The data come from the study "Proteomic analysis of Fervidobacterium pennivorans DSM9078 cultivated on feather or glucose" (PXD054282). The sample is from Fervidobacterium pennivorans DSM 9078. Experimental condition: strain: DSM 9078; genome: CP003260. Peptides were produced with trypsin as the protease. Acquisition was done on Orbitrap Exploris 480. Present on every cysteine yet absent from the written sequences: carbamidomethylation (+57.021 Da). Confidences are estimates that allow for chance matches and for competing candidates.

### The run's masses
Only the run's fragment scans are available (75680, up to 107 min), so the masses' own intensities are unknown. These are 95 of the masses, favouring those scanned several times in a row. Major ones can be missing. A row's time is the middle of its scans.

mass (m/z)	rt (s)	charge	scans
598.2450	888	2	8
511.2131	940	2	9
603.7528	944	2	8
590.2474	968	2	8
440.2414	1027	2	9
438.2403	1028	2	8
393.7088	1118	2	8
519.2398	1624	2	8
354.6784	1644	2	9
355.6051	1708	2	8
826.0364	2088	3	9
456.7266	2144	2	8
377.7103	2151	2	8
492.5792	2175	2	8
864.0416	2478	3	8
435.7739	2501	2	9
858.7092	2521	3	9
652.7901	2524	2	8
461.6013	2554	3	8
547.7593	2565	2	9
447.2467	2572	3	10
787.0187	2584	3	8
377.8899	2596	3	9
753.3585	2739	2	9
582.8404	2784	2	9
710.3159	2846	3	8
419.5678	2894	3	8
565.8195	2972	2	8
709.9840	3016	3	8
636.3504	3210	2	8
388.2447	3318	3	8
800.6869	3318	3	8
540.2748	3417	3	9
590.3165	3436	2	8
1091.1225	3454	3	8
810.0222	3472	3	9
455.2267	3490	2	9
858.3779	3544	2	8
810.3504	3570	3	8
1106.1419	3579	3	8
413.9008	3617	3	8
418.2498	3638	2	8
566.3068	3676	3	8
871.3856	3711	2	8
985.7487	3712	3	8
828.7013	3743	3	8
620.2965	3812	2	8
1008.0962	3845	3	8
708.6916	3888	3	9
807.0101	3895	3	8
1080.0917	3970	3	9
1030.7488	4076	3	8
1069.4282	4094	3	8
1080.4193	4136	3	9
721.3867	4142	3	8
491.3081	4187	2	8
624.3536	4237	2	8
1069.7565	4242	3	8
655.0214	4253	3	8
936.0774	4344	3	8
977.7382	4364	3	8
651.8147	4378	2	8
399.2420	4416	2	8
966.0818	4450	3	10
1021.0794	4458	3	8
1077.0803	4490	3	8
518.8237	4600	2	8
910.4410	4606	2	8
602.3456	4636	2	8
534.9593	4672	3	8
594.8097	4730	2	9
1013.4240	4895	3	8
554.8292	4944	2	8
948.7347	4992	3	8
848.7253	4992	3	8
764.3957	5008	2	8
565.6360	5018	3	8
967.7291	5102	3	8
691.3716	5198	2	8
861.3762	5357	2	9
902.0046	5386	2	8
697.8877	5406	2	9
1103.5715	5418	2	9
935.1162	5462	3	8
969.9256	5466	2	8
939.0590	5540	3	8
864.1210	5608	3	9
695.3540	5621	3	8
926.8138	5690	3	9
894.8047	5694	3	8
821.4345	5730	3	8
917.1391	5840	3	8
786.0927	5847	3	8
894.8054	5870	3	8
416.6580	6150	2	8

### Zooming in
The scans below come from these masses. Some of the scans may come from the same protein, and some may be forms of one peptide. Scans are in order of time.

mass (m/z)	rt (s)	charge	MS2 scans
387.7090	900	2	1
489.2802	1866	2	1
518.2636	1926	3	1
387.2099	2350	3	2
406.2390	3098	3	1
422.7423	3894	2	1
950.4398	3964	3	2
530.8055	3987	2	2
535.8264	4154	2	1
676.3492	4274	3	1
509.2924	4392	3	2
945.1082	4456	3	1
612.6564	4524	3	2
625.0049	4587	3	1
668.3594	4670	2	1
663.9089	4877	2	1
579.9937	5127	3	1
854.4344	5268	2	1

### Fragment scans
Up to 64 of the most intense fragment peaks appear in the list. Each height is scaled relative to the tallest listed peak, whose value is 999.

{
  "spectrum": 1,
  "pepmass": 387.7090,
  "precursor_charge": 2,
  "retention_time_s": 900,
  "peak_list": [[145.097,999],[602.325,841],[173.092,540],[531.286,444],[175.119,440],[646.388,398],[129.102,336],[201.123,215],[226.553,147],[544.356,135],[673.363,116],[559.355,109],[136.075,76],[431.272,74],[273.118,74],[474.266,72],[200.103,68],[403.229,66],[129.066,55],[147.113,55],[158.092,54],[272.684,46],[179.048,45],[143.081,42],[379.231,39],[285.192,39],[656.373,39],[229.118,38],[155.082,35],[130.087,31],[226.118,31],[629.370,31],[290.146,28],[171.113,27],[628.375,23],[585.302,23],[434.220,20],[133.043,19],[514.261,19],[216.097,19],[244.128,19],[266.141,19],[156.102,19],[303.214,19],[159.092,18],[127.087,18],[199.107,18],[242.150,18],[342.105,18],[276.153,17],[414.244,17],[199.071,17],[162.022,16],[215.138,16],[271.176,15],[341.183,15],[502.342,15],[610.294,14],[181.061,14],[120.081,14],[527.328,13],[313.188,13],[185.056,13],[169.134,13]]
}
Possible peptides:
1. TAAGAIDR 99%
From: Type II secretory pathway, ATPase PulE/Tfp pilus assembly pathway, ATPase PilB (Ferpe_0377, H9UAH4)
What each peak is: 129.066 -> int AG | 143.081 -> int AA | 145.097 -> a2 | 155.082 -> b2-18 | 158.092 -> y1-17 | 173.092 -> b2 | 175.119 -> y1 | 200.103 -> int AAG | 201.123 -> int ID-28 | 226.118 -> b3-18 | 229.118 -> int ID | 242.150 -> int GAI | 244.128 -> b3 | 273.118 -> y2-17 | 290.146 -> y2 | 313.188 -> int AGAI | 403.229 -> y3 | 474.266 -> y4 | 514.261 -> y5-17 | 531.286 -> y5 | 585.302 -> y6-17 | 602.325 -> y6 | 673.363 -> y7

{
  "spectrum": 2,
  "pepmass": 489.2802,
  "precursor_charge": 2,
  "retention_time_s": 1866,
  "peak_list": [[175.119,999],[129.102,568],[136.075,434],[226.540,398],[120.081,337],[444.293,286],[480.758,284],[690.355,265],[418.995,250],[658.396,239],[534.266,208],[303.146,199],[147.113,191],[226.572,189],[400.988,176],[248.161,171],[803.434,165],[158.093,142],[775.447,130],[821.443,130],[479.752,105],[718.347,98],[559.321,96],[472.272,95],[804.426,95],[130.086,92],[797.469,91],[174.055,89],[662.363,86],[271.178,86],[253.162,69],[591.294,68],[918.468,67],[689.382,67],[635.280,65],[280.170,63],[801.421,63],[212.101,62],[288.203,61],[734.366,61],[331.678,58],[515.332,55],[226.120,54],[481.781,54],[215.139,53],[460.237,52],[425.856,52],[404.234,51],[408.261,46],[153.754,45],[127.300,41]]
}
Possible peptides:
1. YRVDGVLR 99%
From: Type II secretory pathway, ATPase PulE/Tfp pilus assembly pathway, ATPase PilB (Ferpe_0377, H9UAH4)
What each peak is: 136.075 -> imm. Y | 158.093 -> y1-17 | 175.119 -> y1 | 271.178 -> y2-17 | 288.203 -> y2 | 303.146 -> b2-17 | 444.293 -> y4 | 534.266 -> b4 | 559.321 -> y5 | 591.294 -> b5 | 658.396 -> y6 | 662.363 -> a6 | 690.355 -> b6 | 775.447 -> a7 | 797.469 -> y7-17 | 803.434 -> b7

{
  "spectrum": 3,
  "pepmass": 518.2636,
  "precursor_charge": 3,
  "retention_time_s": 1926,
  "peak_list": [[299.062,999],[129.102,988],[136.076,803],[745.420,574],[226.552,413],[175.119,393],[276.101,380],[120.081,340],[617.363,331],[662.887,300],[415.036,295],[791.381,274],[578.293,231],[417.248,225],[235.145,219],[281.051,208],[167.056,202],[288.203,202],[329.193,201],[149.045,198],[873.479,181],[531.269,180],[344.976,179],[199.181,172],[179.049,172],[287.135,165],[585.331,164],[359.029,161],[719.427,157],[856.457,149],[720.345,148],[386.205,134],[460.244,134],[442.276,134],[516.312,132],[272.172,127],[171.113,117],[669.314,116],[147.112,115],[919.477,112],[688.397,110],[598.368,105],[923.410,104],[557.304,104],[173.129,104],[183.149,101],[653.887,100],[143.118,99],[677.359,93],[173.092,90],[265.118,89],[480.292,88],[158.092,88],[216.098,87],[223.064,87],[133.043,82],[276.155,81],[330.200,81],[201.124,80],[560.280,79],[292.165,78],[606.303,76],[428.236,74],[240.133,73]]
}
Possible peptides:
1. VYEELKANGYNPR 99%
From: PLP-dependent enzyme possibly involved in cell wall biogenesis (Ferpe_1104, H9UCG5)
What each peak is: 136.076 -> imm. Y | 158.092 -> y1-17 | 175.119 -> y1 | 235.145 -> a2 | 272.172 -> y2 | 460.244 -> y8^2+ | 531.269 -> y4-18 | 606.303 -> y5 | 720.345 -> y6 | 791.381 -> y7 | 919.477 -> y8

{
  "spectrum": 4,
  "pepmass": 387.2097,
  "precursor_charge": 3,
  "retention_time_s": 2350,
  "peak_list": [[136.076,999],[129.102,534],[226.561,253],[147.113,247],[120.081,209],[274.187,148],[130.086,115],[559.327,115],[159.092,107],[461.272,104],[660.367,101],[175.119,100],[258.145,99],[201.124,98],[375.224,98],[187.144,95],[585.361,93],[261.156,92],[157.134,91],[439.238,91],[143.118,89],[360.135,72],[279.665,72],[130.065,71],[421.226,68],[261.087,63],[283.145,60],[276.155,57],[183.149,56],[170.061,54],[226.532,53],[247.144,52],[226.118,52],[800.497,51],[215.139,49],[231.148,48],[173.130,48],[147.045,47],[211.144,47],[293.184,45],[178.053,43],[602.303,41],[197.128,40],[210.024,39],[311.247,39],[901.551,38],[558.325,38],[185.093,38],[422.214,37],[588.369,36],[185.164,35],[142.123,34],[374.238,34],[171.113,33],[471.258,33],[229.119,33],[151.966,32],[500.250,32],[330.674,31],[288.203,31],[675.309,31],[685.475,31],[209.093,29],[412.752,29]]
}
Possible peptides:
1. KYFYPSLNK 99%
From: PLP-dependent enzyme possibly involved in cell wall biogenesis (Ferpe_1104, H9UCG5)
What each peak is: 120.081 -> imm. F | 129.102 -> y1-18 | 130.086 -> y1-17 | 136.076 -> imm. Y | 147.113 -> y1 | 261.156 -> y2 | 279.665 -> y5^2+ | 374.238 -> y3 | 421.226 -> b3-18 | 422.214 -> b3-17 | 439.238 -> b3 | 461.272 -> y4 | 558.325 -> y5 | 602.303 -> b4

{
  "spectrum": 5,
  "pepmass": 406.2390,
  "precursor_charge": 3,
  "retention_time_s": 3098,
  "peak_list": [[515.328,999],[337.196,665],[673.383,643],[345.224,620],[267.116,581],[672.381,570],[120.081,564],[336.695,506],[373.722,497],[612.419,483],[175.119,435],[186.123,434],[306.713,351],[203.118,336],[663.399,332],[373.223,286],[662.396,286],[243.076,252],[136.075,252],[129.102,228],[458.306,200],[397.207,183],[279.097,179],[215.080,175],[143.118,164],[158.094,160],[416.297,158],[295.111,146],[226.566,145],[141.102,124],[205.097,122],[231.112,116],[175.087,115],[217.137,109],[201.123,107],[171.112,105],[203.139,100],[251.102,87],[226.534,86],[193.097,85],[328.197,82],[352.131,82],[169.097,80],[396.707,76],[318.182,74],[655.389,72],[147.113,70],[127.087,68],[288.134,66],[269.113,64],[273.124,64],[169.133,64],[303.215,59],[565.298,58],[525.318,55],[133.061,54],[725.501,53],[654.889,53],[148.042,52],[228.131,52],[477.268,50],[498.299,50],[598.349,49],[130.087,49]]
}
Possible peptides:
1. NVYDIPVIKR 98%
From: Type II secretory pathway, ATPase PulE/Tfp pilus assembly pathway, ATPase PilB (Ferpe_0377, H9UAH4)
What each peak is: 136.075 -> imm. Y | 158.094 -> y1-17 | 175.119 -> y1 | 186.123 -> a2 | 303.215 -> y2 | 306.713 -> y5^2+ | 416.297 -> y3 | 612.419 -> y5 | 725.501 -> y6

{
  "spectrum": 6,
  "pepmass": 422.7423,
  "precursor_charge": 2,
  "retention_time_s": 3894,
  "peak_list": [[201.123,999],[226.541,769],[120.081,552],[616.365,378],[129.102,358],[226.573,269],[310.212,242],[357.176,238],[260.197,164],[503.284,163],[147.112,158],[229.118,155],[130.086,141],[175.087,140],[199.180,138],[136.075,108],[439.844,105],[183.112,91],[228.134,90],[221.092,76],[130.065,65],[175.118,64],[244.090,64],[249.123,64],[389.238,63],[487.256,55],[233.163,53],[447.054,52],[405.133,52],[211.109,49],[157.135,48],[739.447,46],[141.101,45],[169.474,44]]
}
Possible peptides:
1. DLINELK 75%
2. DLLNELK 25%
Mass alone cannot separate the I and L versions.
From: Type II secretory pathway, ATPase PulE/Tfp pilus assembly pathway, ATPase PilB (Ferpe_0377, H9UAH4)
What each peak is (first sequence): 129.102 -> y1-18 | 130.086 -> y1-17 | 147.112 -> y1 | 201.123 -> a2 | 211.109 -> b2-18 | 229.118 -> b2 | 260.197 -> y2 | 357.176 -> int INE | 389.238 -> y3 | 503.284 -> y4 | 616.365 -> y5

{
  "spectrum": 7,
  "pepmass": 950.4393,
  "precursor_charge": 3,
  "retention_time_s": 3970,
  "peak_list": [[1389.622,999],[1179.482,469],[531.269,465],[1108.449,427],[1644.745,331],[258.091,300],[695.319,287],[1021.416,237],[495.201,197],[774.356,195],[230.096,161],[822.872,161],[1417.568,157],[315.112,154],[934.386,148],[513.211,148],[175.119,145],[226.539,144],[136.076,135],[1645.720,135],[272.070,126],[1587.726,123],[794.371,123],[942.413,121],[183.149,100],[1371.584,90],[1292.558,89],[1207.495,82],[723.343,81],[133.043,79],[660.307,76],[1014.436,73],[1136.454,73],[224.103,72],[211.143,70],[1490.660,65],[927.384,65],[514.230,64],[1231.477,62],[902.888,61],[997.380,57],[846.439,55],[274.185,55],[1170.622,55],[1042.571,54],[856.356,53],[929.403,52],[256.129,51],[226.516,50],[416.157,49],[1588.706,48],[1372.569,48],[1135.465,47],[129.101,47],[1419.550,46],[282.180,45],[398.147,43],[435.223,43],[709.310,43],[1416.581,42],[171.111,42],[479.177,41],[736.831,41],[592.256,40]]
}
Possible peptides:
1. KLFPVM(+15.99)NPVQYVGEGCSACNNTGYK 90%
From: Type II secretory pathway, ATPase PulE/Tfp pilus assembly pathway, ATPase PilB (Ferpe_0377, H9UAH4)
What each peak is: 129.101 -> y1-18 | 133.043 -> imm. C(cam) | 136.076 -> imm. Y | 846.439 -> b7 | 856.356 -> y7 | 927.384 -> y8 | 997.380 -> y9-17 | 1014.436 -> y9 | 1042.571 -> b9 | 1170.622 -> b10 | 1231.477 -> y11 | 1417.568 -> y13

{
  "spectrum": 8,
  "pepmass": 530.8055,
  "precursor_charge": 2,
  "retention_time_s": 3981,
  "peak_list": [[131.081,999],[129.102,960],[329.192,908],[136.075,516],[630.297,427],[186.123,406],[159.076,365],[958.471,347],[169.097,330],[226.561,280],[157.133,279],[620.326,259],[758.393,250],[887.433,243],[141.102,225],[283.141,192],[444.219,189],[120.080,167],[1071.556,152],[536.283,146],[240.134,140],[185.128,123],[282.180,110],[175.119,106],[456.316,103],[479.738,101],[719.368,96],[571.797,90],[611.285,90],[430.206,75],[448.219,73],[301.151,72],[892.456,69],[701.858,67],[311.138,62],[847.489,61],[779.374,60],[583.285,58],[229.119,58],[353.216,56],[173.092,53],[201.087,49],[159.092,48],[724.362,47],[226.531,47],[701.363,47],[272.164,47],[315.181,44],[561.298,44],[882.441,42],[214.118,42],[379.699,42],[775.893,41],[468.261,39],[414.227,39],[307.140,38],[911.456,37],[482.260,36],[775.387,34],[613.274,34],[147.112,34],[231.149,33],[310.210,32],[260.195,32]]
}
Possible peptides:
1. NVYDIPVIK 35%
From: Type II secretory pathway, ATPase PulE/Tfp pilus assembly pathway, ATPase PilB (Ferpe_0377, H9UAH4), if the peptide is right
What each peak is: 129.102 -> y1-18 | 136.075 -> imm. Y | 147.112 -> y1 | 186.123 -> a2 | 214.118 -> b2 | 260.195 -> y2 | 456.316 -> y4 | 847.489 -> y7

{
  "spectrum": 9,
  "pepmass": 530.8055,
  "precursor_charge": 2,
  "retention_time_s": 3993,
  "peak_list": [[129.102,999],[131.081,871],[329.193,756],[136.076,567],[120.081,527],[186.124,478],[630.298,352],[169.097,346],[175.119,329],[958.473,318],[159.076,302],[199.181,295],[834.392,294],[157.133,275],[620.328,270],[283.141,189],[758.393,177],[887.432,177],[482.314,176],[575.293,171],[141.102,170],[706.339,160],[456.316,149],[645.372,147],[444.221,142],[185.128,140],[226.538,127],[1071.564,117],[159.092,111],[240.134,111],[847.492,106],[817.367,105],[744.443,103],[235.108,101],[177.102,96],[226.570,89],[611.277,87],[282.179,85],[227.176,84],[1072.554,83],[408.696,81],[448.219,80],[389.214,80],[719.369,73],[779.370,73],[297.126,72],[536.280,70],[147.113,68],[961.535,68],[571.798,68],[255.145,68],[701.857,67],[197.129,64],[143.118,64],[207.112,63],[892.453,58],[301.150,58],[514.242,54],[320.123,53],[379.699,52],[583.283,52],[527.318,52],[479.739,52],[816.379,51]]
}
Possible peptides:
1. NVYDIPVIK 45%
From: Type II secretory pathway, ATPase PulE/Tfp pilus assembly pathway, ATPase PilB (Ferpe_0377, H9UAH4), if the peptide is right
What each peak is: 129.102 -> y1-18 | 136.076 -> imm. Y | 147.113 -> y1 | 186.124 -> a2 | 456.316 -> y4 | 847.492 -> y7

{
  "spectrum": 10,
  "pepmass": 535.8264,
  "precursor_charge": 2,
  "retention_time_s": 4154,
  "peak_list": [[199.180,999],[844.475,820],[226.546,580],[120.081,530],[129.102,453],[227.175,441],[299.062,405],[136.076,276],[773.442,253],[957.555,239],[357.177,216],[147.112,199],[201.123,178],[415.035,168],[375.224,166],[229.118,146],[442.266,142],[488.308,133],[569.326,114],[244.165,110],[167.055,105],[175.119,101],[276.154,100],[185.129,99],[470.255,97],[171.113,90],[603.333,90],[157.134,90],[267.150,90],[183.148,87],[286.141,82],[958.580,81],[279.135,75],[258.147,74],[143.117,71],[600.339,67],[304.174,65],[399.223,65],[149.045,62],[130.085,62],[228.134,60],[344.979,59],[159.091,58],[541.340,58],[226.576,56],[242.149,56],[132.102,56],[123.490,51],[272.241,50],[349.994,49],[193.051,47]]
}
Possible peptides:
1. ILAGLDIVEK 99%
From: Type II secretory pathway, ATPase PulE/Tfp pilus assembly pathway, ATPase PilB (Ferpe_0377, H9UAH4)
What each peak is: 129.102 -> y1-18 | 130.085 -> y1-17 | 143.117 -> int GL-28 | 147.112 -> y1 | 157.134 -> int LA-28 | 171.113 -> int GL | 185.129 -> int LA | 199.180 -> a2 | 201.123 -> int LD-28 | 227.175 -> b2 | 229.118 -> int LD | 242.149 -> int LAG | 258.147 -> y2-18 | 276.154 -> y2 | 286.141 -> int GLD | 357.177 -> int AGLD | 375.224 -> y3 | 399.223 -> int GLDI | 488.308 -> y4 | 603.333 -> y5 | 773.442 -> y7 | 844.475 -> y8 | 957.555 -> y9

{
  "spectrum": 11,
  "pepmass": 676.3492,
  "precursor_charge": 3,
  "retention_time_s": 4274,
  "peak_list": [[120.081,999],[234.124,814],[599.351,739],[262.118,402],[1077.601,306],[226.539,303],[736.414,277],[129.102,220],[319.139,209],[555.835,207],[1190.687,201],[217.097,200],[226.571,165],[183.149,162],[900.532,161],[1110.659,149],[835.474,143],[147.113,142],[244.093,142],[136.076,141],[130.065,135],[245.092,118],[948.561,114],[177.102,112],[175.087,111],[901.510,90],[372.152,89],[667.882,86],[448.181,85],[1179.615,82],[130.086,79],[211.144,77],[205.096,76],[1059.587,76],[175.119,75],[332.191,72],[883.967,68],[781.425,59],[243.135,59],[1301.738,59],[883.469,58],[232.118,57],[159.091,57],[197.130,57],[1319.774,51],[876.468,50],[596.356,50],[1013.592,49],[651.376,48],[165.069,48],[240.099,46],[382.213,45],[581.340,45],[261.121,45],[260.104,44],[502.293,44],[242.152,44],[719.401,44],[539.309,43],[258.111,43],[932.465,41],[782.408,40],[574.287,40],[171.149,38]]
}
Possible peptides:
1. NFGFNEQIEIVHPGINAK 99%
From: PLP-dependent enzyme possibly involved in cell wall biogenesis (Ferpe_1104, H9UCG5)
What each peak is: 120.081 -> imm. F | 129.102 -> y1-18 | 130.086 -> y1-17 | 147.113 -> y1 | 177.102 -> int FG-28 | 205.096 -> int FG | 234.124 -> a2 | 240.099 -> int EQ-18 | 243.135 -> y5-17^2+ | 244.093 -> int NE | 245.092 -> b2-17 | 258.111 -> int EQ | 262.118 -> b2 | 319.139 -> b3 | 332.191 -> y3 | 372.152 -> int NEQ | 448.181 -> int GFNE | 502.293 -> y5 | 539.309 -> y10^2+ | 599.351 -> y6 | 736.414 -> y7 | 781.425 -> y14^2+ | 835.474 -> y8 | 883.469 -> y16^2+ | 883.967 -> y16^2+ isotope | 932.465 -> b17-17^2+ | 948.561 -> y9 | 1059.587 -> y10-18 | 1077.601 -> y10 | 1190.687 -> y11 | 1301.738 -> y12-17

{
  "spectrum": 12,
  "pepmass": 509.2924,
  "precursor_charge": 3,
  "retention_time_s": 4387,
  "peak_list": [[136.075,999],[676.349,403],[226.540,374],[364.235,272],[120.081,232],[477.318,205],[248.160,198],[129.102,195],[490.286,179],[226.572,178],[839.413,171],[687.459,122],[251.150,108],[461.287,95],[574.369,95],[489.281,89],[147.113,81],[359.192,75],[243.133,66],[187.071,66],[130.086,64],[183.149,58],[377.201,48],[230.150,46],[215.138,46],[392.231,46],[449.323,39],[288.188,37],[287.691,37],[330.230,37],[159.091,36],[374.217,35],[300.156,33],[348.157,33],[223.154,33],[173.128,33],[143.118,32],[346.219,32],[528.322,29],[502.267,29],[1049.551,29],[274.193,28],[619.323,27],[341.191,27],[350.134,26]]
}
Possible peptides:
1. ILHLPLYGELETK 99%
From: PLP-dependent enzyme possibly involved in cell wall biogenesis (Ferpe_1104, H9UCG5)
What each peak is: 129.102 -> y1-18 | 130.086 -> y1-17 | 136.075 -> imm. Y | 147.113 -> y1 | 187.071 -> int GE | 215.138 -> int EL-28 | 223.154 -> int LH-28 | 230.150 -> y2-18 | 243.133 -> int EL | 248.160 -> y2 | 251.150 -> int LH | 287.691 -> b5^2+ | 300.156 -> int GEL | 346.219 -> b3-18 | 350.134 -> int YGE | 359.192 -> y3-18 | 364.235 -> b3 | 377.201 -> y3 | 449.323 -> a4 | 461.287 -> int LHLP | 477.318 -> b4 | 490.286 -> y4 | 574.369 -> b5 | 619.323 -> y5 | 676.349 -> y6 | 687.459 -> b6 | 839.413 -> y7 | 1049.551 -> y9

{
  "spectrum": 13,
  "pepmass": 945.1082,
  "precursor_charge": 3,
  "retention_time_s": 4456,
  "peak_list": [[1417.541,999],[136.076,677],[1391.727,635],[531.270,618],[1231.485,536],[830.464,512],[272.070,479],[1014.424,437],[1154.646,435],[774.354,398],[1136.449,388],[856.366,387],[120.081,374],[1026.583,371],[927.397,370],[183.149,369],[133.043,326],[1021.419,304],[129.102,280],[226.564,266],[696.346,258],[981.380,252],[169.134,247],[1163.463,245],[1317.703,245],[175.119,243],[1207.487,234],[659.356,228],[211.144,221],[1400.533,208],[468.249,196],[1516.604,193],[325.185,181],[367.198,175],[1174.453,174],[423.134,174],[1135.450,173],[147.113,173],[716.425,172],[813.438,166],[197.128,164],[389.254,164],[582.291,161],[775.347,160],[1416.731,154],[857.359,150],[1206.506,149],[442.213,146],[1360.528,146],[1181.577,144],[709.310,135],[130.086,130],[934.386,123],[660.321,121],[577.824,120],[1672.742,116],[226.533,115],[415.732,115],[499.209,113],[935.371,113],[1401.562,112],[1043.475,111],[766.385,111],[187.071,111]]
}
Relative to scan 7, this peptide measures about 15.99 Da lighter. The peaks in common include that scan's y7, y8, y9, y11 and y13. Moved by the same mass: that scan's b7 to 830.464, b9 to 1026.583, b10 to 1154.646.
Possible peptides:
1. KLFPVMNPVQYVGEGCSACNNTGYK 99%
From: Type II secretory pathway, ATPase PulE/Tfp pilus assembly pathway, ATPase PilB (Ferpe_0377, H9UAH4)
What each peak is: 120.081 -> imm. F | 129.102 -> y1-18 | 130.086 -> y1-17 | 133.043 -> imm. C(cam) | 136.076 -> imm. Y | 147.113 -> y1 | 169.134 -> int PV-28 | 187.071 -> int GE | 197.128 -> int PV | 325.185 -> int PVQ | 367.198 -> y3 | 389.254 -> b3 | 415.732 -> b7^2+ | 442.213 -> int PVMN | 468.249 -> y4 | 499.209 -> y9-17^2+ | 577.824 -> b10^2+ | 582.291 -> y5 | 659.356 -> b11^2+ | 716.425 -> b6 | 813.438 -> b7-17 | 830.464 -> b7 | 856.366 -> y7 | 927.397 -> y8 | 1014.424 -> y9 | 1026.583 -> b9 | 1154.646 -> b10 | 1174.453 -> y10 | 1231.485 -> y11 | 1317.703 -> b11 | 1360.528 -> y12 | 1400.533 -> y13-17 | 1417.541 -> y13 | 1516.604 -> y14

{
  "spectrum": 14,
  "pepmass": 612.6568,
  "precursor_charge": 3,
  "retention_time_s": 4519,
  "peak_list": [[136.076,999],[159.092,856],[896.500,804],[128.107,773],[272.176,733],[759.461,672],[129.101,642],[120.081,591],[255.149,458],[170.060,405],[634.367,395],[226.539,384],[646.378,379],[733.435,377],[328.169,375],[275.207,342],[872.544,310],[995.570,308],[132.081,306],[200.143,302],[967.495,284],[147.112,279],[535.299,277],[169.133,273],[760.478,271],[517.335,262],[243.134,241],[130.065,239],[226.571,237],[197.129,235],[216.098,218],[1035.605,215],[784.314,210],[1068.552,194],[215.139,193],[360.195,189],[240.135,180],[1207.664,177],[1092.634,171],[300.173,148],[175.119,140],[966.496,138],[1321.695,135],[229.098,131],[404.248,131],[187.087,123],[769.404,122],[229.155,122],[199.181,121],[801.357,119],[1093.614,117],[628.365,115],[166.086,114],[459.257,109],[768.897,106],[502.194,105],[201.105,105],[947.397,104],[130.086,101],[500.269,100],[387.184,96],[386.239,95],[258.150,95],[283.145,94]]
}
Possible peptides:
1. WLTNNGDYLLELEKK 99%
From: PLP-dependent enzyme possibly involved in cell wall biogenesis (Ferpe_1104, H9UCG5)
What each peak is: 129.101 -> y1-18 | 130.086 -> y1-17 | 136.076 -> imm. Y | 147.112 -> y1 | 159.092 -> imm. W | 272.176 -> a2 | 275.207 -> y2 | 300.173 -> b2 | 386.239 -> y3-18 | 404.248 -> y3 | 500.269 -> int ELEK | 517.335 -> y4 | 628.365 -> y5-18 | 646.378 -> y5 | 759.461 -> y6 | 768.897 -> y13^2+ | 769.404 -> y13^2+ isotope | 784.314 -> b7-17 | 801.357 -> b7 | 872.544 -> y7 | 947.397 -> b8-17 | 1035.605 -> y8 | 1207.664 -> y10 | 1321.695 -> y11

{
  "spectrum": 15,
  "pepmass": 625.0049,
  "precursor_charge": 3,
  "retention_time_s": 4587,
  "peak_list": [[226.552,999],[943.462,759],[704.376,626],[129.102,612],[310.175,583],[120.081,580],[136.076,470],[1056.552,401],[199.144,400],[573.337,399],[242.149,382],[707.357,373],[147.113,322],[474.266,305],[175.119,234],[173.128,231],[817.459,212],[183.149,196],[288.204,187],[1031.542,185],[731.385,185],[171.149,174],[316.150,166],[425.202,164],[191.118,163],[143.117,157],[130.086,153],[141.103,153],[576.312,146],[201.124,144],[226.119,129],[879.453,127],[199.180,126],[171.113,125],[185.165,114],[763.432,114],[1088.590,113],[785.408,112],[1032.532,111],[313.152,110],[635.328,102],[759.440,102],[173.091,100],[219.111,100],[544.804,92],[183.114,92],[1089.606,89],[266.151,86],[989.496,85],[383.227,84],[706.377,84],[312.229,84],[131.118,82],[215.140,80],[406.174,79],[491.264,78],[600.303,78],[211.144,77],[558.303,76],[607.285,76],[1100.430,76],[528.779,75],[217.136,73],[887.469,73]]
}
Possible peptides:
1. AFLRQDPDIIMVGEIR 99%
From: Type II secretory pathway, ATPase PulE/Tfp pilus assembly pathway, ATPase PilB (Ferpe_0377, H9UAH4)
What each peak is: 120.081 -> imm. F | 175.119 -> y1 | 191.118 -> a2 | 219.111 -> b2 | 288.204 -> y2 | 474.266 -> y4 | 528.779 -> b9^2+ | 573.337 -> y5 | 576.312 -> b10-18^2+ | 704.376 -> y6 | 731.385 -> b6 | 817.459 -> y7 | 943.462 -> b8 | 1056.552 -> b9

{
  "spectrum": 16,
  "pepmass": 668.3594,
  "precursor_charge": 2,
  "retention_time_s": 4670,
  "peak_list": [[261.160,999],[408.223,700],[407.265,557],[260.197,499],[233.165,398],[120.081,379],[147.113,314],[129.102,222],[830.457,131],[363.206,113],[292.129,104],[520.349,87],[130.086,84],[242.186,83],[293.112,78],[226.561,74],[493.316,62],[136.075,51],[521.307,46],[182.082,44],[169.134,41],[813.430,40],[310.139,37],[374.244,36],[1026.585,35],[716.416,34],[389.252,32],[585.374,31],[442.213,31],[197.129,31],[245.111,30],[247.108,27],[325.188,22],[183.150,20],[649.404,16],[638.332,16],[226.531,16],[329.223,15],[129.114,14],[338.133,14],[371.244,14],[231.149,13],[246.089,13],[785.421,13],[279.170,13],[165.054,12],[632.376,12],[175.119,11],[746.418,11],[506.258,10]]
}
Possible peptides: unidentified

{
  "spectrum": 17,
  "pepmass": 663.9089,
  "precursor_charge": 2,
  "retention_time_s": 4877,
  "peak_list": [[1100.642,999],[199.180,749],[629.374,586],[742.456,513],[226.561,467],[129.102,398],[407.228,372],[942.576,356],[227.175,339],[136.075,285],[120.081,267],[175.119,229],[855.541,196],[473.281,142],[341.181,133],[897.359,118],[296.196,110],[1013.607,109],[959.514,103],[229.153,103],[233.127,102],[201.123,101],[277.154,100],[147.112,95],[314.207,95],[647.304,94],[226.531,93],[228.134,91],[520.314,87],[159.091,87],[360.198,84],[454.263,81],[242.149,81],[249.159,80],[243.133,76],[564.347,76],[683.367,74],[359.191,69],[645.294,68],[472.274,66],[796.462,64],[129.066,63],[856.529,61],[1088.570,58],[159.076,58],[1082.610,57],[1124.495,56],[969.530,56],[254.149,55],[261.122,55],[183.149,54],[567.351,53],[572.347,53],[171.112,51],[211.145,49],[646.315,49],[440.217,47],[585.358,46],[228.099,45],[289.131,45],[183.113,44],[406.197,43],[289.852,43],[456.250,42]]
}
Possible peptides:
1. LISASLIGVIGQR 99%
From: Type II secretory pathway, ATPase PulE/Tfp pilus assembly pathway, ATPase PilB (Ferpe_0377, H9UAH4)
What each peak is: 159.076 -> int SA | 171.112 -> int IG | 175.119 -> y1 | 183.113 -> int IS-18 | 199.180 -> a2 | 201.123 -> int IS | 227.175 -> b2 | 296.196 -> b3-18 | 314.207 -> b3 | 359.191 -> int ISAS | 360.198 -> y3 | 454.263 -> b5-18 | 472.274 -> b5 | 473.281 -> y4 | 567.351 -> b6-18 | 572.347 -> y5 | 585.358 -> b6 | 629.374 -> y6 | 742.456 -> y7 | 855.541 -> y8 | 942.576 -> y9 | 1013.607 -> y10 | 1100.642 -> y11

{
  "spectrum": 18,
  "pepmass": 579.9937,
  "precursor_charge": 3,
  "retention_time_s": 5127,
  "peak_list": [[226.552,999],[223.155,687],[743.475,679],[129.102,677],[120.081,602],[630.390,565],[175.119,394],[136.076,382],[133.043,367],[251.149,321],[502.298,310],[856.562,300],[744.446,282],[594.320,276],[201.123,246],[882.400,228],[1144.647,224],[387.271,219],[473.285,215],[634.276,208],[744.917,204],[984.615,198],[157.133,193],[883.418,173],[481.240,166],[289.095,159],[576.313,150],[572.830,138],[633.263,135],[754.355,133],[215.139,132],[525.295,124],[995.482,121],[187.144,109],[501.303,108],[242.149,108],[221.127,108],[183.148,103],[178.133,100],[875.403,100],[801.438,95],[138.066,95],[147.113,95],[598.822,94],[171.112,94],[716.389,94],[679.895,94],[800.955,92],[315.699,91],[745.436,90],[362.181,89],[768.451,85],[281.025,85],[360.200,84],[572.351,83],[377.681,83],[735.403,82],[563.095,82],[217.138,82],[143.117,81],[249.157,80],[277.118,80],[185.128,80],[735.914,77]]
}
Possible peptides:
1. HIETICQIIKDVIR 99%
From: PLP-dependent enzyme possibly involved in cell wall biogenesis (Ferpe_1104, H9UCG5)
What each peak is: 133.043 -> imm. C(cam) | 175.119 -> y1 | 187.144 -> int TI-28 | 215.139 -> int TI | 223.155 -> a2 | 242.149 -> int QI | 251.149 -> b2 | 289.095 -> int CQ | 315.699 -> y5^2+ | 362.181 -> b3-18 | 377.681 -> b6^2+ | 387.271 -> y3 | 481.240 -> b4 | 502.298 -> y4 | 572.830 -> y9^2+ | 576.313 -> b5-18 | 594.320 -> b5 | 630.390 -> y5 | 679.895 -> y11^2+ | 735.403 -> y12-18^2+ | 743.475 -> y6 | 754.355 -> b6 | 800.955 -> y13^2+ | 856.562 -> y7 | 882.400 -> b7 | 984.615 -> y8 | 995.482 -> b8 | 1144.647 -> y9

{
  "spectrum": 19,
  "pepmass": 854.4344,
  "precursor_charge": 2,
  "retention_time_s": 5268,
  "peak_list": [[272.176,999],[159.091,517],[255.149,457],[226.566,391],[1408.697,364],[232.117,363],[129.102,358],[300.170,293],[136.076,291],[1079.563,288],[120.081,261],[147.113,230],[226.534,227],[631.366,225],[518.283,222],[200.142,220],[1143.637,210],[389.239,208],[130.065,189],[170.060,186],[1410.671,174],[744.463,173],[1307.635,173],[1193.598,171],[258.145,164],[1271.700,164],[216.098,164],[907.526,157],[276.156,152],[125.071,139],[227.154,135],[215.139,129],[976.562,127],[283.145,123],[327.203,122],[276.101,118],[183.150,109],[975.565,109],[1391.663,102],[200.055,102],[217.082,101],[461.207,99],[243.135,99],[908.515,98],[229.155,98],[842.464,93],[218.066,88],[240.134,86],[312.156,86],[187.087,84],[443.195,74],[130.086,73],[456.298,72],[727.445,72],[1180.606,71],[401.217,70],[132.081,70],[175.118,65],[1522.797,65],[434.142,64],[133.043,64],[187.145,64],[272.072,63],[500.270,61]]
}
Relative to scan 14, this peptide measures about 128.09 Da lighter. Shared peaks include scan 14's b2 and y1. Moved by the same mass: scan 14's y3 to 276.156 (y2 here), y4 to 389.239 (y3 here), y5 to 518.283 (y4 here), y6 to 631.366 (y5 here), y8 to 907.526 (y7 here).
Possible peptides:
1. WLTNNGDYLLELEK 99%
From: PLP-dependent enzyme possibly involved in cell wall biogenesis (Ferpe_1104, H9UCG5)
What each peak is: 129.102 -> y1-18 | 130.086 -> y1-17 | 136.076 -> imm. Y | 147.113 -> y1 | 159.091 -> imm. W | 187.145 -> int LT-28 | 215.139 -> int LT | 216.098 -> int TN | 243.135 -> int LE | 258.145 -> y2-18 | 272.176 -> a2 | 276.156 -> y2 | 300.170 -> b2 | 389.239 -> y3 | 401.217 -> b3 | 500.270 -> y4-18 | 518.283 -> y4 | 631.366 -> y5 | 907.526 -> y7 | 1079.563 -> y9 | 1193.598 -> y10 | 1307.635 -> y11 | 1391.663 -> y12-17 | 1408.697 -> y12

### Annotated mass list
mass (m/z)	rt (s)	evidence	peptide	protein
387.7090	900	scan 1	TAAGAIDR	Type II secretory pathway, ATPase PulE/Tfp pilus assembly pathway, ATPase PilB (H9UAH4)
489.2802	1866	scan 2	YRVDGVLR	Type II secretory pathway, ATPase PulE/Tfp pilus assembly pathway, ATPase PilB (H9UAH4)
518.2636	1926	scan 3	VYEELKANGYNPR	PLP-dependent enzyme possibly involved in cell wall biogenesis (H9UCG5)
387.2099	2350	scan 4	KYFYPSLNK	PLP-dependent enzyme possibly involved in cell wall biogenesis (H9UCG5)
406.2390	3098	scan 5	NVYDIPVIKR	Type II secretory pathway, ATPase PulE/Tfp pilus assembly pathway, ATPase PilB (H9UAH4)
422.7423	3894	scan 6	DLINELK (I or L uncertain)	Type II secretory pathway, ATPase PulE/Tfp pilus assembly pathway, ATPase PilB (H9UAH4)
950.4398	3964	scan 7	KLFPVM(+15.99)NPVQYVGEGCSACNNTGYK	Type II secretory pathway, ATPase PulE/Tfp pilus assembly pathway, ATPase PilB (H9UAH4)
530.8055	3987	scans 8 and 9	NVYDIPVIK (only a guess)	Type II secretory pathway, ATPase PulE/Tfp pilus assembly pathway, ATPase PilB (H9UAH4), if the peptide is right
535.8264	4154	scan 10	ILAGLDIVEK	Type II secretory pathway, ATPase PulE/Tfp pilus assembly pathway, ATPase PilB (H9UAH4)
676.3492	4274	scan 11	NFGFNEQIEIVHPGINAK	PLP-dependent enzyme possibly involved in cell wall biogenesis (H9UCG5)
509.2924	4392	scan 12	ILHLPLYGELETK	PLP-dependent enzyme possibly involved in cell wall biogenesis (H9UCG5)
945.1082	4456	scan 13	KLFPVMNPVQYVGEGCSACNNTGYK	Type II secretory pathway, ATPase PulE/Tfp pilus assembly pathway, ATPase PilB (H9UAH4)
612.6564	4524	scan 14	WLTNNGDYLLELEKK	PLP-dependent enzyme possibly involved in cell wall biogenesis (H9UCG5)
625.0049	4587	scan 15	AFLRQDPDIIMVGEIR	Type II secretory pathway, ATPase PulE/Tfp pilus assembly pathway, ATPase PilB (H9UAH4)
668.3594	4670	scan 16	unknown	-
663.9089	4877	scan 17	LISASLIGVIGQR	Type II secretory pathway, ATPase PulE/Tfp pilus assembly pathway, ATPase PilB (H9UAH4)
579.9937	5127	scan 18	HIETICQIIKDVIR	PLP-dependent enzyme possibly involved in cell wall biogenesis (H9UCG5)
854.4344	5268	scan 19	WLTNNGDYLLELEK	PLP-dependent enzyme possibly involved in cell wall biogenesis (H9UCG5)

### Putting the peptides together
- Scans 1, 2, 5, 6, 7, 10, 13, 15 and 17: 8 peptides of Type II secretory pathway, ATPase PulE/Tfp pilus assembly pathway, ATPase PilB (Ferpe_0377, H9UAH4). These scans cover residues 77-83, 100-109, 207-214, 233-242, 373-388, 414-421, 431-443 and 468-492 of its 562 residues. Scans 8 and 9 may belong here too.
- Scans 3, 4, 11, 12, 14, 18 and 19: 7 peptides of PLP-dependent enzyme possibly involved in cell wall biogenesis (Ferpe_1104, H9UCG5). These scans cover residues 27-41, 208-225, 294-315 and 332-358 of its 360 residues.